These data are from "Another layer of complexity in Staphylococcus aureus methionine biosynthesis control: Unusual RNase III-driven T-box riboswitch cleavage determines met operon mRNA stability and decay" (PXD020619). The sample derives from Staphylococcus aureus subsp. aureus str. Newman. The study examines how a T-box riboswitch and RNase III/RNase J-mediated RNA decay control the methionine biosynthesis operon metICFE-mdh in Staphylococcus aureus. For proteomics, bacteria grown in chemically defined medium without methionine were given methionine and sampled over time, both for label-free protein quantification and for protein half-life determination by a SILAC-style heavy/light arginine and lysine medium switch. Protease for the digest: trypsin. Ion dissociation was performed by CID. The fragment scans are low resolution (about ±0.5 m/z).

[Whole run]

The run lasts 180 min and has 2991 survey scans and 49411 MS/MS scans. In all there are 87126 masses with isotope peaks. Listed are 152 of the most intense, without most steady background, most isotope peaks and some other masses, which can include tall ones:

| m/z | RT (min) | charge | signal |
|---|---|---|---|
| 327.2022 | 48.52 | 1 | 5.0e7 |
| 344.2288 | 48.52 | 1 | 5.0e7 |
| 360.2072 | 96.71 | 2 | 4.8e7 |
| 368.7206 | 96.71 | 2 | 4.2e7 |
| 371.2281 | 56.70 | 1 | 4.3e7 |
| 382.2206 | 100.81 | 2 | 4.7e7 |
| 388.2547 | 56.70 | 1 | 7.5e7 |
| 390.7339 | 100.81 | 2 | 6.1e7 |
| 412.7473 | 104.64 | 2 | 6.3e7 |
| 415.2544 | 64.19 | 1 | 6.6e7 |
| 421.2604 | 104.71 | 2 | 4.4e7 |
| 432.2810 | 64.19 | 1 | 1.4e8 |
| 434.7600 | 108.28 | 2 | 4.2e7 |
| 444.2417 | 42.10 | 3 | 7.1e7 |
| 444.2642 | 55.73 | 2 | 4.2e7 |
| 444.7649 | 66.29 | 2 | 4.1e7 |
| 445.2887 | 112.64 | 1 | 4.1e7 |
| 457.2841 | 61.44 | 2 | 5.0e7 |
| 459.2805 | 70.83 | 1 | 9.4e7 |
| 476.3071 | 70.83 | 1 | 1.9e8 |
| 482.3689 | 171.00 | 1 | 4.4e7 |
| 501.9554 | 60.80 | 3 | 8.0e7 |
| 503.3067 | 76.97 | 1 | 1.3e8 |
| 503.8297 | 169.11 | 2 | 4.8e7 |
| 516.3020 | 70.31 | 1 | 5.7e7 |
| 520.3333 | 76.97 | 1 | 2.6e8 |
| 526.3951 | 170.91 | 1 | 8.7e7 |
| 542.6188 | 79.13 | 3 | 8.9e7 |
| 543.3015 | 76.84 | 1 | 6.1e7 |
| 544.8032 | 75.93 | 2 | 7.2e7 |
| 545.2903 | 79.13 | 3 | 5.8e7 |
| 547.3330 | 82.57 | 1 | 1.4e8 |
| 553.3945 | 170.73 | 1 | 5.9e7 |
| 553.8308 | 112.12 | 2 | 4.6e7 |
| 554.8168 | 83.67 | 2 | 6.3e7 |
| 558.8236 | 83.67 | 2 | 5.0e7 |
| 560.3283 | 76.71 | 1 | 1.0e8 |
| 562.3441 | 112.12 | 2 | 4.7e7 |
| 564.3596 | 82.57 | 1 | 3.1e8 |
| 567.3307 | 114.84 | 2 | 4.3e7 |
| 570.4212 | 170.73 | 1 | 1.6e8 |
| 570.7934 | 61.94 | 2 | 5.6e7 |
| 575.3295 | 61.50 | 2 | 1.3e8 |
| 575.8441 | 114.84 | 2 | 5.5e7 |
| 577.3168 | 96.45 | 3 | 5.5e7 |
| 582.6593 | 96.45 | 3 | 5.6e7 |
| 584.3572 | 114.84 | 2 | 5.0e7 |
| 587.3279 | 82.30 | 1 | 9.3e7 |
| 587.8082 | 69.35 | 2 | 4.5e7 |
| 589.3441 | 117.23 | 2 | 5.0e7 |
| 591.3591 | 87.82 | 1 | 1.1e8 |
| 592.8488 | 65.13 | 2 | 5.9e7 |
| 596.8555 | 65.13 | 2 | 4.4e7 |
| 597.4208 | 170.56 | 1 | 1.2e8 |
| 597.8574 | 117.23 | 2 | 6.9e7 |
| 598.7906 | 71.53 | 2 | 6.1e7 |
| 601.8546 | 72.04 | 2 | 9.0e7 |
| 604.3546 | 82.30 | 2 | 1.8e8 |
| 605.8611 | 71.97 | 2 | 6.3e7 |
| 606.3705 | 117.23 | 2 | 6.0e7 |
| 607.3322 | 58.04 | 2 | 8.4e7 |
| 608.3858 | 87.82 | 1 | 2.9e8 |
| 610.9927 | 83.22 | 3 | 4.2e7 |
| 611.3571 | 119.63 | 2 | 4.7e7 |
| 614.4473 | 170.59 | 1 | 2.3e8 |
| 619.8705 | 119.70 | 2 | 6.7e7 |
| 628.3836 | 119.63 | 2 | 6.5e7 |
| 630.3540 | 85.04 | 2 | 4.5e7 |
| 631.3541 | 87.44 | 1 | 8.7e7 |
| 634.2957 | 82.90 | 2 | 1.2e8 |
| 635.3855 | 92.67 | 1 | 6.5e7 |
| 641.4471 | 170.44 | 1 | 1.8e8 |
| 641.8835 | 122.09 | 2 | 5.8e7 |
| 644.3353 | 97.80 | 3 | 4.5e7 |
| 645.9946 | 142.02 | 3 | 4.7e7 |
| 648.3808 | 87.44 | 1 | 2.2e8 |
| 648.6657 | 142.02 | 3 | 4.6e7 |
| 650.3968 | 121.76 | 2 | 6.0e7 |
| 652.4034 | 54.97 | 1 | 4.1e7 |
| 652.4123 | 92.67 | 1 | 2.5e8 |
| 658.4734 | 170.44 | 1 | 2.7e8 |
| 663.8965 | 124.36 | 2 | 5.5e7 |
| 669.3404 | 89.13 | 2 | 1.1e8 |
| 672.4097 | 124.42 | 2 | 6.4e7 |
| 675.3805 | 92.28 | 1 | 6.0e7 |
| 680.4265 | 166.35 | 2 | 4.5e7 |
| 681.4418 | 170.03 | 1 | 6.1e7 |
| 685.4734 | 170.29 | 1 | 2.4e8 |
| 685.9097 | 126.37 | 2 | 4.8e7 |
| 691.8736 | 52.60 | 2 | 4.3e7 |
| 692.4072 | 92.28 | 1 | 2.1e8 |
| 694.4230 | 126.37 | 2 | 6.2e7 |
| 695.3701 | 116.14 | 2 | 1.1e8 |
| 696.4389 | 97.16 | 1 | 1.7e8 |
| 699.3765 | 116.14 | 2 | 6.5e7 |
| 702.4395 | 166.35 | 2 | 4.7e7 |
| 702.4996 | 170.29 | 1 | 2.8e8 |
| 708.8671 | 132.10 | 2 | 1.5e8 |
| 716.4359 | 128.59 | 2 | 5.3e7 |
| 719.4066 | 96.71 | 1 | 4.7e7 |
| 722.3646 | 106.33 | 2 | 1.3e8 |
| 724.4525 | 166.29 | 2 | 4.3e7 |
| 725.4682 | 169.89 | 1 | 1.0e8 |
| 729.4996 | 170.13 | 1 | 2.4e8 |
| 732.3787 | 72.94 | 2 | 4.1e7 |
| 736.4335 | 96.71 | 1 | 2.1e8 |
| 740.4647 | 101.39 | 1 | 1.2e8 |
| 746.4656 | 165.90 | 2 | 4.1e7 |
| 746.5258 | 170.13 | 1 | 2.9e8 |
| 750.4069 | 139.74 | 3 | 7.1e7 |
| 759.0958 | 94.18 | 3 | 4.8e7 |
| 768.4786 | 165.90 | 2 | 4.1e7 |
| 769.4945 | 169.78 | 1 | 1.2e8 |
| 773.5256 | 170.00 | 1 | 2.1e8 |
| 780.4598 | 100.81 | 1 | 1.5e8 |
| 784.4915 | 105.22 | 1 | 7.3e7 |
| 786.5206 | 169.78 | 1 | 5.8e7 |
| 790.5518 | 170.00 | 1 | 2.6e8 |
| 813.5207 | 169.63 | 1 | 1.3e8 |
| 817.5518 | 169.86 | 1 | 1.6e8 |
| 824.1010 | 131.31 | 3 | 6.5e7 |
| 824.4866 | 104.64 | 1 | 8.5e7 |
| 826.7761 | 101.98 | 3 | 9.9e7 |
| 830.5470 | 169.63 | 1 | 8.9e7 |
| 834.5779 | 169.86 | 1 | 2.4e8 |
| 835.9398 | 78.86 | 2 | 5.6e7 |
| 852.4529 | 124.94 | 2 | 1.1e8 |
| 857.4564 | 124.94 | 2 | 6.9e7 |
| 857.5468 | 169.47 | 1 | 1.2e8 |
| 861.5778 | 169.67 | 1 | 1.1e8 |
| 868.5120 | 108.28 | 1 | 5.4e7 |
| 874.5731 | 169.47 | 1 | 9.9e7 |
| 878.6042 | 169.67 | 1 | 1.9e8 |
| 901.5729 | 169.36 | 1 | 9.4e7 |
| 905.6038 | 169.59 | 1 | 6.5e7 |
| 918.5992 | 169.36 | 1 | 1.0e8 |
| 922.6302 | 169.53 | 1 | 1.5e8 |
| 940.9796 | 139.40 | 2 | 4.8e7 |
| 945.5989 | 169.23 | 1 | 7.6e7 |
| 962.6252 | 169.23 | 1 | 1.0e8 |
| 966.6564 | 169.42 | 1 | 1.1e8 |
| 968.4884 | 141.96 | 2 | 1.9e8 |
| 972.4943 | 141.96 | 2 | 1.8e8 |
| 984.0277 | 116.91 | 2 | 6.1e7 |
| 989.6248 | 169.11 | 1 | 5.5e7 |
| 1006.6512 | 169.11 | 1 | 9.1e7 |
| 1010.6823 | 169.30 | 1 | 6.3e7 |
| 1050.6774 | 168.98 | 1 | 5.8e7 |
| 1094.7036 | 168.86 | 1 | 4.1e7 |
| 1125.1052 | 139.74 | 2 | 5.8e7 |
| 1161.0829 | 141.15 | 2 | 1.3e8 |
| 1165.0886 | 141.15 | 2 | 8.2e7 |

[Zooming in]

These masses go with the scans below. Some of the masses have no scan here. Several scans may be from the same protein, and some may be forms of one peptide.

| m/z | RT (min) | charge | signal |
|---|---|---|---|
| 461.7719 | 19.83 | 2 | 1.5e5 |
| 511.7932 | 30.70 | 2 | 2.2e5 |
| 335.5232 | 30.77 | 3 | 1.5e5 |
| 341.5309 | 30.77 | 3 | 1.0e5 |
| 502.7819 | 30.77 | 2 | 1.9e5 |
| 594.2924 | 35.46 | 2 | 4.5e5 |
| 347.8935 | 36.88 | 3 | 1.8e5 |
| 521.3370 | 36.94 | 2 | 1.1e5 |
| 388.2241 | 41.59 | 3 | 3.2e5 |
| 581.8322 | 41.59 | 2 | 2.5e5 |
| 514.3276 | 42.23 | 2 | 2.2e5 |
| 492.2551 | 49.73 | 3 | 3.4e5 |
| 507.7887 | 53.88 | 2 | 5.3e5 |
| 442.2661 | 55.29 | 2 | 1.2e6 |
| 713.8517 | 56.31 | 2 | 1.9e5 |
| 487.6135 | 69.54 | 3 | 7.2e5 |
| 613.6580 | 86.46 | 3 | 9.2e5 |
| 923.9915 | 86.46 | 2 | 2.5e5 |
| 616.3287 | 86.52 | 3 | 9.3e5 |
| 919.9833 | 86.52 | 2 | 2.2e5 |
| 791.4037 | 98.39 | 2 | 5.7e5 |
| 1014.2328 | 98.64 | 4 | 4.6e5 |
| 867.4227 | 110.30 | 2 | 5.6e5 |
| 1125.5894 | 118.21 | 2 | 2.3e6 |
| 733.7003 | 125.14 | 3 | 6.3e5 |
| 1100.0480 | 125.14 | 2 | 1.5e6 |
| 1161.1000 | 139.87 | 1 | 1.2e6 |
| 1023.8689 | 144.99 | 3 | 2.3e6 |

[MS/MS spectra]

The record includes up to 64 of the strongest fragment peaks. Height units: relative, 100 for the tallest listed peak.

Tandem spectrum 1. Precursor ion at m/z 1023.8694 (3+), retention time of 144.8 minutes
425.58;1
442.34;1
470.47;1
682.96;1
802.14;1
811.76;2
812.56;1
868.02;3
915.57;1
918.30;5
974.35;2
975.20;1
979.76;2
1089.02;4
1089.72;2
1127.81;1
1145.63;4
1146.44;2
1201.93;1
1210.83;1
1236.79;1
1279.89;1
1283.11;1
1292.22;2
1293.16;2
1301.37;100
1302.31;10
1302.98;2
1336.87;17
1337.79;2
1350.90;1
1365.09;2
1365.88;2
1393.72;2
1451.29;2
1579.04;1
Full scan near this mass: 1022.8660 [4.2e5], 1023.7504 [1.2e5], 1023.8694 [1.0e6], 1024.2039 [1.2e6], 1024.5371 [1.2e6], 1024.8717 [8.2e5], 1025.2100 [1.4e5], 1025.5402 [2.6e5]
Candidate peptides:
1. LGDLAPTLLDLLNVEQPEDMTGESLIK(+8)H [0.80]
2. anything else [0.20]
Assigned peaks: 811.76 = y14++ | 918.30 = y16++ | 1089.02 = y19++

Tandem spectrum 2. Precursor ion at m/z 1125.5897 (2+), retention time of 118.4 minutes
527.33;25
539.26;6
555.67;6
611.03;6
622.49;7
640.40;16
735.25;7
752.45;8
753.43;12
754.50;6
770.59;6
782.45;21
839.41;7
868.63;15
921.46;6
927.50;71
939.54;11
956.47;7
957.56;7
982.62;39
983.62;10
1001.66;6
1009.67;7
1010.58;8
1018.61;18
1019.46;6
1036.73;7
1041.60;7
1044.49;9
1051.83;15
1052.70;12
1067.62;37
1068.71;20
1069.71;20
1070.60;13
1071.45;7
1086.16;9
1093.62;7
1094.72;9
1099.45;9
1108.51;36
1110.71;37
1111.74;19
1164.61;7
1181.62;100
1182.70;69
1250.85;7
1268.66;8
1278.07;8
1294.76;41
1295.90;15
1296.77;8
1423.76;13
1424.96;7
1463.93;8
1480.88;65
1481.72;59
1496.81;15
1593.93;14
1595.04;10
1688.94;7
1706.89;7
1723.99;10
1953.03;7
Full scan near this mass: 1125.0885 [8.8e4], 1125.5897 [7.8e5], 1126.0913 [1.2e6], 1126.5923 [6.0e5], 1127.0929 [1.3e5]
Candidate peptides:
1. VDLNNTIGEIAQNNNLTQLR(+10) [0.99]
Assigned peaks: 527.33 = y4 | 539.26 = b5-NH3 | 622.49 = y5-H2O | 640.40 = y5 or b6-NH3 | 752.45 = b7-H2O | 753.43 = b7-NH3 | 770.59 = b7 | 868.63 = y7 | 939.54 = b9-NH3 | 956.47 = b9 | 982.62 = y8 | 983.62 = y8 isotope | 1009.67 = y18-H2O++ | 1018.61 = y18++ | 1041.60 = a10 | 1093.62 = y9-NH3 | 1110.71 = y9 | 1111.74 = y9 isotope | 1164.61 = y10-NH3 | 1181.62 = y10 | 1182.70 = y10 isotope | 1250.85 = b12-H2O | 1268.66 = b12 | 1294.76 = y11 | 1295.90 = y11 isotope | 1423.76 = y12 | 1424.96 = y12 isotope | 1463.93 = y13-NH3 | 1480.88 = y13 | 1481.72 = y13 isotope | 1496.81 = b14 | 1593.93 = y14 | 1595.04 = y14 isotope | 1706.89 = b16-NH3 | 1723.99 = b16 | 1953.03 = b18

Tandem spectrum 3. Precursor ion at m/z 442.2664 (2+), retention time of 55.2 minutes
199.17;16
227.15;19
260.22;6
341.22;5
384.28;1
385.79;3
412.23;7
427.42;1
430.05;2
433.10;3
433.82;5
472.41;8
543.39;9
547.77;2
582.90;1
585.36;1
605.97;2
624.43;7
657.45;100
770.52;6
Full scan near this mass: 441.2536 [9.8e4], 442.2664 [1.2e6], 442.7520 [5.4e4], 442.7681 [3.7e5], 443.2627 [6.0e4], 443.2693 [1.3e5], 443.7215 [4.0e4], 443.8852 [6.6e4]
Candidate peptides:
1. ILNAPDLK [0.99]
Assigned peaks: 199.17 = a2 | 227.15 = b2 | 260.22 = y2 | 341.22 = b3 | 385.79 = y7++ | 412.23 = b4 | 472.41 = y4 | 543.39 = y5 | 624.43 = b6 | 657.45 = y6 | 770.52 = y7

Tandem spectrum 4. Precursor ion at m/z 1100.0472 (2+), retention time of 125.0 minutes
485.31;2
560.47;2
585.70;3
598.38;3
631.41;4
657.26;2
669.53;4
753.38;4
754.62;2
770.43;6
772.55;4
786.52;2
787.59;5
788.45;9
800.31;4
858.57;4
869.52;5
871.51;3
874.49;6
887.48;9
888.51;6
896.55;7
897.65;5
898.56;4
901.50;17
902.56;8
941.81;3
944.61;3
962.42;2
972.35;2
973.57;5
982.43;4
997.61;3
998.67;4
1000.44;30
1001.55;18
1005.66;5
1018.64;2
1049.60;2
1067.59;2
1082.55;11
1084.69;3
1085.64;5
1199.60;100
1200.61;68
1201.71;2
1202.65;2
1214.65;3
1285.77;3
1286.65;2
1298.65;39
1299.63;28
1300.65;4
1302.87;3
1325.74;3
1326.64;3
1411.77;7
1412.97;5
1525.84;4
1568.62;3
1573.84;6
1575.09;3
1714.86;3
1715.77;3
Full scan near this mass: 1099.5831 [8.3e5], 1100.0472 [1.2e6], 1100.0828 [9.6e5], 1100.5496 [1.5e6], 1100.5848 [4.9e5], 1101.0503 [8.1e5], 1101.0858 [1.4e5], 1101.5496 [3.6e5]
Candidate peptides:
1. MAEDIDLIVPEVNEPTFTR(+10) [0.90]
Assigned peaks: 631.41 = y5 | 657.26 = b6-H2O | 770.43 = b7-H2O | 788.45 = b7 | 874.49 = y7 | 901.50 = b8 | 902.56 = b8 isotope | 973.57 = y8 | 1000.44 = b9 | 1001.55 = b9 isotope | 1085.64 = y9-NH3 | 1199.60 = y10 | 1200.61 = y10 isotope | 1298.65 = y11 | 1299.63 = y11 isotope | 1325.74 = b12

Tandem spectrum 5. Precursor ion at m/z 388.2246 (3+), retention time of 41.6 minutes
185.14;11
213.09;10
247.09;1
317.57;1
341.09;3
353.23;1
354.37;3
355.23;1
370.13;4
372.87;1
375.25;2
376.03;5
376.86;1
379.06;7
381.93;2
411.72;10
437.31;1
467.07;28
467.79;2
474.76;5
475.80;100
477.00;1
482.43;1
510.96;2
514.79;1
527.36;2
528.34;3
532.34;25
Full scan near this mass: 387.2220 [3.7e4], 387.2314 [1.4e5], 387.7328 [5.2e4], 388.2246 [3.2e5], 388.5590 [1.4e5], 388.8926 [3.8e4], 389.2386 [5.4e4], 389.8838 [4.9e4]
Candidate peptides:
1. VLQDAYGLKR [0.99]
Assigned peaks: 185.14 = a2 | 213.09 = b2 | 341.09 = b3 | 354.37 = y6++ | 411.72 = y7++ | 467.07 = y8-H2O++ or y8-NH3++ | 475.80 = y8++ | 532.34 = y9++

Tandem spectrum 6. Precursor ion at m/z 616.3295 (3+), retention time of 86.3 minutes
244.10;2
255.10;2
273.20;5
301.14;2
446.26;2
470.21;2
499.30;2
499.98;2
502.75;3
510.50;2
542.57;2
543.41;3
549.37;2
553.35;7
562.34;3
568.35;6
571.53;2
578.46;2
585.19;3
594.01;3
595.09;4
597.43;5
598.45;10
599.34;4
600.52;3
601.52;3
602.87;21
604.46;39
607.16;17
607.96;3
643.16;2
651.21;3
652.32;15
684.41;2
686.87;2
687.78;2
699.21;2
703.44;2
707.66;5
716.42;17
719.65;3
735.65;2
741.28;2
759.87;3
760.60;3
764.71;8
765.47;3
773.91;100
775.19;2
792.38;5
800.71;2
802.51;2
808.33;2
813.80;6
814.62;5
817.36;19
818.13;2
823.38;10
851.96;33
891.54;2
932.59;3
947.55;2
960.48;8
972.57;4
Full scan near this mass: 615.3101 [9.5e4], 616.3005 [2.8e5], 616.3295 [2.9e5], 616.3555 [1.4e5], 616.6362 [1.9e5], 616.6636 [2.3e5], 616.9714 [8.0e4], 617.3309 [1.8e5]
Candidate peptides:
1. GSGVDQVVTIVGHGAESVK(+8) [0.99]
Assigned peaks: 301.14 = b4 | 446.26 = y9++ | 502.75 = y10++ | 553.35 = y11++ | 598.45 = y6 | 599.34 = y6 isotope | 602.87 = y12++ | 643.16 = b7 | 652.32 = y13++ | 716.42 = y14++ | 773.91 = y15++ | 792.38 = y8 | 823.38 = y16++ | 851.96 = y17++ | 891.54 = y9

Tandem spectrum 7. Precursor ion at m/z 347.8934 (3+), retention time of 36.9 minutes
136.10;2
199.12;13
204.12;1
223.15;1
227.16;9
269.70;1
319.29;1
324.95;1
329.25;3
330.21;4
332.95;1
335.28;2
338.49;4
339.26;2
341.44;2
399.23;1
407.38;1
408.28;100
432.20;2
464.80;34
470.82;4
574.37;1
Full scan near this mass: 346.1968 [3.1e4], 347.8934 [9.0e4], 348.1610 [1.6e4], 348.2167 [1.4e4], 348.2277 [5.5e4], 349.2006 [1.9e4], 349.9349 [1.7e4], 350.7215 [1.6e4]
Candidate peptides:
1. ILIQEGIKK [0.99]
Assigned peaks: 199.12 = a2 | 227.16 = b2 | 408.28 = y7++ | 464.80 = y8++

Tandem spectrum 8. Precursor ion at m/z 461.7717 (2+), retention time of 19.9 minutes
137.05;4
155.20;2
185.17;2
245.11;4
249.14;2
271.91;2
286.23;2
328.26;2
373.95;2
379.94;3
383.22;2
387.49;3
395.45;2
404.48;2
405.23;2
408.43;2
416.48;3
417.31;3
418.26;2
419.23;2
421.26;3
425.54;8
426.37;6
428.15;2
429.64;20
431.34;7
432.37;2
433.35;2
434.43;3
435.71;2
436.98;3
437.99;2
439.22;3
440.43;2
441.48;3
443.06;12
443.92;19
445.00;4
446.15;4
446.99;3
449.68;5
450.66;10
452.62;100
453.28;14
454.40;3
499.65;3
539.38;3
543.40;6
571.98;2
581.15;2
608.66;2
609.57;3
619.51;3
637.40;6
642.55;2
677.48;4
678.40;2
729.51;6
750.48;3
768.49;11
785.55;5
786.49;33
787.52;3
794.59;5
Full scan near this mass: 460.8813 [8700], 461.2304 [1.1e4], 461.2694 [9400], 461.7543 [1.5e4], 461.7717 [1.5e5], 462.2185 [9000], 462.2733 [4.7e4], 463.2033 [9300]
Candidate peptides:
1. K(+8)GSVSGLMK(+8) [0.99]
Assigned peaks: 155.20 = y1 | 286.23 = y2 | 452.62 = prec-H2O++ | 543.40 = y5 | 619.51 = b7-H2O | 637.40 = b7 | 729.51 = y7 | 750.48 = b8-H2O | 768.49 = b8 | 786.49 = y8 | 787.52 = y8 isotope

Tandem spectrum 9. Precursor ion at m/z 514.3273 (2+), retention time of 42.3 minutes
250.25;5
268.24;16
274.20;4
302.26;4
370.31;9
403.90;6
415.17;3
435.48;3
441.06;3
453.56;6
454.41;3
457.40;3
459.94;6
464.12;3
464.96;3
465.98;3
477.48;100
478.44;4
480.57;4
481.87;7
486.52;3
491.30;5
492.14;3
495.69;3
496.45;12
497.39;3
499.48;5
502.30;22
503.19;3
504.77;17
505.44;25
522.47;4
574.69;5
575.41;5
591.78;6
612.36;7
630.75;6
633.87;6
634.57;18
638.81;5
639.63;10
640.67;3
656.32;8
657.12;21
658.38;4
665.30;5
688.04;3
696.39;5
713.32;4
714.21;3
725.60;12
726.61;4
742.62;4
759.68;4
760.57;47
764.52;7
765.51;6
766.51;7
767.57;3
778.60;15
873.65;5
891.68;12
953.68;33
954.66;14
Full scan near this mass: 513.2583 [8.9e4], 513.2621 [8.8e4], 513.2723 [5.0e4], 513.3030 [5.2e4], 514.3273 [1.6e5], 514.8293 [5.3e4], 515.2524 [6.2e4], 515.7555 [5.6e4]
Candidate peptides:
1. K(+8)ILNAPDLK(+8) [0.98]
Assigned peaks: 268.24 = y2 | 477.48 = b4 | 478.44 = b4 isotope | 505.44 = prec-H2O++ | 742.62 = b7-H2O | 760.57 = b7 | 778.60 = y7 | 891.68 = y8

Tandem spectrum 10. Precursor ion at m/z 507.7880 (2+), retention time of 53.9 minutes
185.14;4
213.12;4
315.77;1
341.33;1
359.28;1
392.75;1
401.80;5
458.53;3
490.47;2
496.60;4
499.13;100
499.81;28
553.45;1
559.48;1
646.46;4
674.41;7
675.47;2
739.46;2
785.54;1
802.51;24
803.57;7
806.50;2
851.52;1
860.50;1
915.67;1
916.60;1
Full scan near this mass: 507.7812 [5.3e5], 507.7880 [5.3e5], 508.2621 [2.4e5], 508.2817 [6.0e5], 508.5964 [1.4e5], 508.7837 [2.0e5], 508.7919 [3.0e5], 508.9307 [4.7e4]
Compared with scan 5, this peptide measures about 148.09 Da lighter. Shared peaks include that scan's b2 and b3. Shifted by that mass, divided by the ion's charge: scan 5's y8++ to 401.80 (y7++ here), y9++ to 458.53 (y8++ here).
Candidate peptides:
1. VLQDAYGLK(+8) [0.99]
Assigned peaks: 185.14 = a2 | 213.12 = b2 | 341.33 = b3 | 401.80 = y7++ | 458.53 = y8++ | 499.13 = prec-H2O++ | 674.41 = y6 | 675.47 = y6 isotope | 802.51 = y7 | 803.57 = y7 isotope | 860.50 = b8

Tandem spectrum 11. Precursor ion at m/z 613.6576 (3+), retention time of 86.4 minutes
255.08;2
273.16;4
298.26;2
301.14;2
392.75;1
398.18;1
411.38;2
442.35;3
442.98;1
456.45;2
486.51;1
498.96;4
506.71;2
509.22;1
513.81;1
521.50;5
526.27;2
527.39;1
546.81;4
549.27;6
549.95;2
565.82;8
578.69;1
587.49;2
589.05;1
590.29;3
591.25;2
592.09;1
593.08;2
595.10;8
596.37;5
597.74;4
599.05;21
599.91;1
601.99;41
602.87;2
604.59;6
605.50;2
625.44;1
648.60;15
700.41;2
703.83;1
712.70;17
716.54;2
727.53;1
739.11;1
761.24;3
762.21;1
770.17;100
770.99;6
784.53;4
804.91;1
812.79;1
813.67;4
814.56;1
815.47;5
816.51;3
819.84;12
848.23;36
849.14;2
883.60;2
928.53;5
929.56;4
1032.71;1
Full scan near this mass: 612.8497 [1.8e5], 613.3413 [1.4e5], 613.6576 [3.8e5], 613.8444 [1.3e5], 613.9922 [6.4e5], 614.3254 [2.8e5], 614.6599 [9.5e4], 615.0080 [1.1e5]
Against scan 6, the neutral mass is about 8.02 Da lighter. Shifted by that mass, divided by the ion's charge: scan 6's y6 to 590.29, y8 to 784.53, y9++ to 442.35, y10++ to 498.96, y11++ to 549.27.
Candidate peptides:
1. GSGVDQVVTIVGHGAESVK [0.99]
Assigned peaks: 442.35 = y9++ | 498.96 = y10++ | 546.81 = y16+++ | 549.27 = y11++ | 565.82 = y17+++ | 590.29 = y6 | 595.10 = y18+++ | 599.05 = y12++ | 648.60 = y13++ | 712.70 = y14++ | 770.17 = y15++ | 784.53 = y8 | 819.84 = y16++ | 848.23 = y17++

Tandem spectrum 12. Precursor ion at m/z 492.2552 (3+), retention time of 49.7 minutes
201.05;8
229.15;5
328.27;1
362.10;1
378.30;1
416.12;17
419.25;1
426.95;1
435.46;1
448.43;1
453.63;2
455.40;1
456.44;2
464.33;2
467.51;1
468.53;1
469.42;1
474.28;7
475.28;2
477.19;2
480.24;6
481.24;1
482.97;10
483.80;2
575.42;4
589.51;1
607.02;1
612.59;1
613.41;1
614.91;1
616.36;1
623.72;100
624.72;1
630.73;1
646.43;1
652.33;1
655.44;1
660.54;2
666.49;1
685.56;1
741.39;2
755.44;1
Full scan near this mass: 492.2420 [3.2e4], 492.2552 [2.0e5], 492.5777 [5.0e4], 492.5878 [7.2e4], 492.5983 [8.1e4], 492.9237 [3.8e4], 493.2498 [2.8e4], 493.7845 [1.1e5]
Candidate peptides:
1. DLPNEDK(+8)PAFGQK(+8) [0.60]
2. anything else [0.40]
Assigned peaks: 201.05 = a2 | 229.15 = b2 | 416.12 = y11+++ | 575.42 = y10++ | 623.72 = y11++

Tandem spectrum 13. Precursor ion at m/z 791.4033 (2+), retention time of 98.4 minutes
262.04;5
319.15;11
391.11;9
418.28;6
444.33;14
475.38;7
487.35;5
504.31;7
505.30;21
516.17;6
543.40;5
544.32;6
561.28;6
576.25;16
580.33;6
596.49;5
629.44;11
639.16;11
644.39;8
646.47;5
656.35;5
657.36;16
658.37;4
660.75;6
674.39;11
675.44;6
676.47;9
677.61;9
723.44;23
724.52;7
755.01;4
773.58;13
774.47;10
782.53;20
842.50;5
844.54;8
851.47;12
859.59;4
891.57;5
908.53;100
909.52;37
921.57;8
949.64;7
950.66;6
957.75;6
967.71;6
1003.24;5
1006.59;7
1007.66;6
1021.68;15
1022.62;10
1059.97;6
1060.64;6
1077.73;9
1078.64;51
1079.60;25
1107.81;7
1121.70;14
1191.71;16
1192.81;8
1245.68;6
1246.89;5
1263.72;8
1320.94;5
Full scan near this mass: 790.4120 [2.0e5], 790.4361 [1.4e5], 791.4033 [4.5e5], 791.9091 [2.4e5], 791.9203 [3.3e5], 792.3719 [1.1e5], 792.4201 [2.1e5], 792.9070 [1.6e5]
Candidate peptides:
1. FNELGIGQFASVSGR [0.99]
Assigned peaks: 262.04 = b2 | 319.15 = y3 | 391.11 = b3 | 418.28 = y4 | 504.31 = b4 | 505.30 = y5 | 543.40 = b5-H2O | 544.32 = b5-NH3 | 561.28 = b5 | 576.25 = y6 | 596.49 = y12++ | 646.47 = a6 | 656.35 = b6-H2O | 657.36 = b6-NH3 | 658.37 = b6-NH3 isotope | 674.39 = b6 | 675.44 = b6 isotope | 723.44 = y7 | 724.52 = y7 isotope | 782.53 = prec-H2O++ | 842.50 = b8-NH3 | 851.47 = y8 | 859.59 = b8 | 891.57 = y9-NH3 | 908.53 = y9 | 909.52 = y9 isotope | 1006.59 = b9 | 1021.68 = y10 | 1022.62 = y10 isotope | 1077.73 = b10 | 1078.64 = y11 | 1079.60 = y11 isotope | 1191.71 = y12 | 1192.81 = y12 isotope | 1245.68 = b12-H2O | 1263.72 = b12

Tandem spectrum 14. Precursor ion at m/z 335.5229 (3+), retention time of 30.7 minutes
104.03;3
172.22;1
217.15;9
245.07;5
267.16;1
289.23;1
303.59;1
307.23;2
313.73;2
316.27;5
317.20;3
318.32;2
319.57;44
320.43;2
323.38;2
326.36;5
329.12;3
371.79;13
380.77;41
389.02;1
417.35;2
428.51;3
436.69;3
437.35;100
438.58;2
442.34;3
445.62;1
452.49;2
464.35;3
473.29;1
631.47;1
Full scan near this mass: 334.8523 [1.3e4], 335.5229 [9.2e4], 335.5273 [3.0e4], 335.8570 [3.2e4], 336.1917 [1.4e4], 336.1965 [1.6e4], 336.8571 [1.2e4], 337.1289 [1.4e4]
Candidate peptides:
1. MLETLNRK [0.98]
Assigned peaks: 217.15 = a2 | 245.07 = b2 | 316.27 = y5++ | 371.79 = y6-H2O++ | 380.77 = y6++ | 417.35 = y3 | 428.51 = y7-H2O++ | 437.35 = y7++ | 631.47 = y5

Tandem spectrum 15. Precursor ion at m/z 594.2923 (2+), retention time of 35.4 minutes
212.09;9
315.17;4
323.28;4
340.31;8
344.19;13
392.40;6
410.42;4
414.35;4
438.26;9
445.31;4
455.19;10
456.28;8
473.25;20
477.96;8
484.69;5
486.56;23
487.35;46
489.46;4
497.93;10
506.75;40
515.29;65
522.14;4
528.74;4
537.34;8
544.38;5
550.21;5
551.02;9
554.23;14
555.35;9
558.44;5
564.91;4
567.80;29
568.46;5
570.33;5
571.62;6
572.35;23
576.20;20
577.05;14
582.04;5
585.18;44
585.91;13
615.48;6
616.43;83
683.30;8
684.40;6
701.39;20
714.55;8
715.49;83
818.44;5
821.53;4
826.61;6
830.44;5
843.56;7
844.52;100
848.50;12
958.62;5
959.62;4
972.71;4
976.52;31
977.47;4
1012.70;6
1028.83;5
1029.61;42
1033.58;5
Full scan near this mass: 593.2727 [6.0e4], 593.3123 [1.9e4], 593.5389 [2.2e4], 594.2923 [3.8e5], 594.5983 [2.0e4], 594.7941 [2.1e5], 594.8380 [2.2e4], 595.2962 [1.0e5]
Candidate peptides:
1. SAGQEVEFQGK(+8) [0.99]
Assigned peaks: 212.09 = y2 | 323.28 = y3-NH3 | 340.31 = y3 | 344.19 = b4 | 445.31 = a5 | 455.19 = b5-H2O | 473.25 = b5 | 477.96 = y8-H2O++ | 487.35 = y4 | 515.29 = y9++ | 544.38 = a6 | 551.02 = y10++ | 572.35 = b6 | 585.18 = prec-H2O++ | 616.43 = y5 | 683.30 = b7-H2O | 701.39 = b7 | 715.49 = y6 | 830.44 = b8-H2O | 844.52 = y7 | 848.50 = b8 | 958.62 = b9-H2O | 972.71 = y8 | 976.52 = b9 | 977.47 = b9 isotope | 1029.61 = y9 | 1033.58 = b10

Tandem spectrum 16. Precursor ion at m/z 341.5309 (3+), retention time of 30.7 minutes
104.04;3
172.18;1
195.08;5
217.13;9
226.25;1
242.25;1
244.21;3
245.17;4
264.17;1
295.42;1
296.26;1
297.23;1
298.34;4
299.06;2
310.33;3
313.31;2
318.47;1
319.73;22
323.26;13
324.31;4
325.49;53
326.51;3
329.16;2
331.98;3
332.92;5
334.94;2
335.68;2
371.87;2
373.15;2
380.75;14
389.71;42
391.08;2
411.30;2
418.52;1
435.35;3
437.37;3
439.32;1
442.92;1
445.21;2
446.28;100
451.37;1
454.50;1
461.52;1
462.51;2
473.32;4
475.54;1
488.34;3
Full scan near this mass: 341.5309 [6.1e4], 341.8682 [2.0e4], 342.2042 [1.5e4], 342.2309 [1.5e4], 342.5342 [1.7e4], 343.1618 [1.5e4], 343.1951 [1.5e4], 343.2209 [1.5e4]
Relative to scan 14, this peptide measures about 18.02 Da heavier. Shared peaks include scan 14's b2. Shifted by that mass, divided by the ion's charge: that scan's y3 to 435.35, y5++ to 325.49, y6++ to 389.71, y7++ to 446.28.
Candidate peptides:
1. MLETLNR(+10)K(+8) [0.95]
Assigned peaks: 217.13 = a2 | 245.17 = b2 | 325.49 = y5++ | 380.75 = y6-H2O++ | 389.71 = y6++ | 435.35 = y3 | 446.28 = y7++

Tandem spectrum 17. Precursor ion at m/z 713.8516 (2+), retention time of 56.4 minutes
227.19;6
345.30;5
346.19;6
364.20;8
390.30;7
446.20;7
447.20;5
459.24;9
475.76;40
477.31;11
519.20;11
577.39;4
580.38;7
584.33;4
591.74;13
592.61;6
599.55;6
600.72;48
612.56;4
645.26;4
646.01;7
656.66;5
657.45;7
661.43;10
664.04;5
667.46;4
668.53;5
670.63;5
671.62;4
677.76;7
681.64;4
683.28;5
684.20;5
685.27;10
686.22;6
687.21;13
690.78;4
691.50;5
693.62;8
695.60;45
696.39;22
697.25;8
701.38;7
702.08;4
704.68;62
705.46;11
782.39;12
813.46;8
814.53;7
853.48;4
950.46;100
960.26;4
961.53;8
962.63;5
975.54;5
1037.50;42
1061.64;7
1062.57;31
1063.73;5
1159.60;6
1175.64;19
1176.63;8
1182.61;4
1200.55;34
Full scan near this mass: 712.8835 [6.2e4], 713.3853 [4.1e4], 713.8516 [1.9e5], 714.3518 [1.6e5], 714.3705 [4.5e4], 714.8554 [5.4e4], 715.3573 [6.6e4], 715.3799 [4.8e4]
Candidate peptides:
1. ILYSPASDQNYR [0.99]
Assigned peaks: 227.19 = b2 | 390.30 = b3 | 459.24 = b4-H2O | 475.76 = y8++ | 477.31 = b4 | 519.20 = y9++ | 580.38 = y4 | 591.74 = y10-H2O++ | 600.72 = y10++ | 645.26 = b6 | 657.45 = y11++ | 704.68 = prec-H2O++ | 782.39 = y6 | 853.48 = y7 | 950.46 = y8 | 975.54 = b9 | 1037.50 = y9 | 1182.61 = y10-H2O | 1200.55 = y10

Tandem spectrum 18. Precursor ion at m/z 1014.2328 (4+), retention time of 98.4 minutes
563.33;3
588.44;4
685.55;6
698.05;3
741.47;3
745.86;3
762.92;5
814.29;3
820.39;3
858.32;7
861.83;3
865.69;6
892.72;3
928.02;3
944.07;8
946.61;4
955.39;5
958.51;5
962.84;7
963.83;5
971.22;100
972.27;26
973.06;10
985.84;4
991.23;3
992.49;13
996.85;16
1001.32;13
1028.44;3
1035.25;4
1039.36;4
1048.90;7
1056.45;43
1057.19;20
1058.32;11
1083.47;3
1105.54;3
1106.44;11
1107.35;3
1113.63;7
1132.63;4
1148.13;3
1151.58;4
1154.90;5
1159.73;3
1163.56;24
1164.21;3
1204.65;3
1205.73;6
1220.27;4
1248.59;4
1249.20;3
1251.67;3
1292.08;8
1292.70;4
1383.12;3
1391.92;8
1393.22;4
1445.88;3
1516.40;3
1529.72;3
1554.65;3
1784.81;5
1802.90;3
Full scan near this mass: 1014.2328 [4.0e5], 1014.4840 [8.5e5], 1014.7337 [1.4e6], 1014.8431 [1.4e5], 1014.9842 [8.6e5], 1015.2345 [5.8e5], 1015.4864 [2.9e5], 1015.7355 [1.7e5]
Candidate peptides:
1. YYNKYPTTQIEASGLDVGLPEGQMGNSEVGHMNIGAGR [0.90]
Assigned peaks: 971.22 = y19++ | 1001.32 = b18++ | 1056.45 = y21++ | 1057.19 = b19++ | 1105.54 = y22++ | 1106.44 = b20++ | 1159.73 = b9 | 1391.92 = y28++ | 1529.72 = y15

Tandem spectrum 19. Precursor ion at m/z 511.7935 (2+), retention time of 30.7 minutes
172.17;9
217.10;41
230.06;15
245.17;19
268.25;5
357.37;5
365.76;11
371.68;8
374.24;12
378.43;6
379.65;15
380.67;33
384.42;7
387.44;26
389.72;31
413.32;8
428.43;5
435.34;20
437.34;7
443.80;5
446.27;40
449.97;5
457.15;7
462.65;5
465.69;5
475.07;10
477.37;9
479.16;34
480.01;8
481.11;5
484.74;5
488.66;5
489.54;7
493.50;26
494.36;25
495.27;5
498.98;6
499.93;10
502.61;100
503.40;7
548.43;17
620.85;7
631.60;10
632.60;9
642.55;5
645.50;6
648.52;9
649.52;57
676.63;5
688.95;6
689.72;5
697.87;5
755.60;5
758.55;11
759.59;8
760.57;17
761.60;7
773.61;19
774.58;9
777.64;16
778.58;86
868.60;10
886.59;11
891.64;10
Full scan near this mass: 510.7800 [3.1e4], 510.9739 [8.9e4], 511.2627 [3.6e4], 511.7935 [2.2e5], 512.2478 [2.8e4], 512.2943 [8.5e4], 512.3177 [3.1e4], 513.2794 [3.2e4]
The same neutral mass as scan 16, at another charge and at about the same time. Recurring here: scan 16's b2, y3, y6++ and y7++.
Candidate peptides:
1. MLETLNR(+10)K(+8) [0.99]
Assigned peaks: 217.10 = a2 | 245.17 = b2 | 374.24 = b3 | 389.72 = y6++ | 435.34 = y3 | 446.27 = y7++ | 502.61 = prec-H2O++ | 548.43 = y4 | 649.52 = y5 | 778.58 = y6 | 868.60 = b7 | 891.64 = y7

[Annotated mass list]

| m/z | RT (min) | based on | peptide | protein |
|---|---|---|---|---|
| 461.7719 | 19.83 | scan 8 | K(+8)GSVSGLMK(+8) | pheS |
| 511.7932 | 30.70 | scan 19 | MLETLNR(+10)K(+8) | asd |
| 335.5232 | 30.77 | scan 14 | MLETLNRK | asd |
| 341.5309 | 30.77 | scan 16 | MLETLNR(+10)K(+8) | asd |
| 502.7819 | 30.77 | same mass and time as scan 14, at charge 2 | MLETLNRK | asd |
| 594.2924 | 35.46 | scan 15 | SAGQEVEFQGK(+8) | asd |
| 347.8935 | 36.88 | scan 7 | ILIQEGIKK | NWMN_0494 (or a close relative) |
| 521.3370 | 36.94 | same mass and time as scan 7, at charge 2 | ILIQEGIKK | NWMN_0494 (or a close relative) |
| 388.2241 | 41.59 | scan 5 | VLQDAYGLKR | asd |
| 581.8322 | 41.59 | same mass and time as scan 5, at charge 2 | VLQDAYGLKR | asd |
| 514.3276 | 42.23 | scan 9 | K(+8)ILNAPDLK(+8) | asd |
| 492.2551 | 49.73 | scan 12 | DLPNEDK(+8)PAFGQK(+8) (uncertain) | pheS, if the peptide is right |
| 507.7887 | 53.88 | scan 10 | VLQDAYGLK(+8) | asd |
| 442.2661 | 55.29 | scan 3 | ILNAPDLK | asd |
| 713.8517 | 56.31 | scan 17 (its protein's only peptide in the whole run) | ILYSPASDQNYR | Uncharacterized protein (A0A0H3KAX8) (rests on one peptide) |
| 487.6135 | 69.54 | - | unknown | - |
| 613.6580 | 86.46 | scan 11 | GSGVDQVVTIVGHGAESVK | glmU |
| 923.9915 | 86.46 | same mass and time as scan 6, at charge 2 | GSGVDQVVTIVGHGAESVK(+8) | glmU |
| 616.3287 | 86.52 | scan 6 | GSGVDQVVTIVGHGAESVK(+8) | glmU |
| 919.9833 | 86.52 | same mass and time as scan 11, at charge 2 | GSGVDQVVTIVGHGAESVK | glmU |
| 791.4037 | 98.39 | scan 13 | FNELGIGQFASVSGR | gpmI |
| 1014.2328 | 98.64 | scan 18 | YYNKYPTTQIEASGLDVGLPEGQMGNSEVGHMNIGAGR | gpmI |
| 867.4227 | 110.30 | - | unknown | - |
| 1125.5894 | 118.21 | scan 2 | VDLNNTIGEIAQNNNLTQLR(+10) | gpmI |
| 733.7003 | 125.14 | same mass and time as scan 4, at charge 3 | MAEDIDLIVPEVNEPTFTR(+10) | asd |
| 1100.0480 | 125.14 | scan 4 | MAEDIDLIVPEVNEPTFTR(+10) | asd |
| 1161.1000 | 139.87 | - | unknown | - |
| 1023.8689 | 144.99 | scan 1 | LGDLAPTLLDLLNVEQPEDMTGESLIK(+8)H (uncertain) | gpmI, if the peptide is right |

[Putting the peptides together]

- Scans 2, 13 and 18: 3 peptides of 2,3-bisphosphoglycerate-independent phosphoglycerate mutase (gpmI, P64269). These scans cover residues 36-73, 171-185 and 305-324 of its 505 residues. Scan 1 may belong here too.
- Scans 3, 4, 5, 9, 10, 14, 15, 16 and 19: 7 peptides of Aspartate-semialdehyde dehydrogenase (asd, A0A0H3KGC8). These scans cover residues 17-24, 39-49, 100-118, 137-146 and 211-219 of its 329 residues.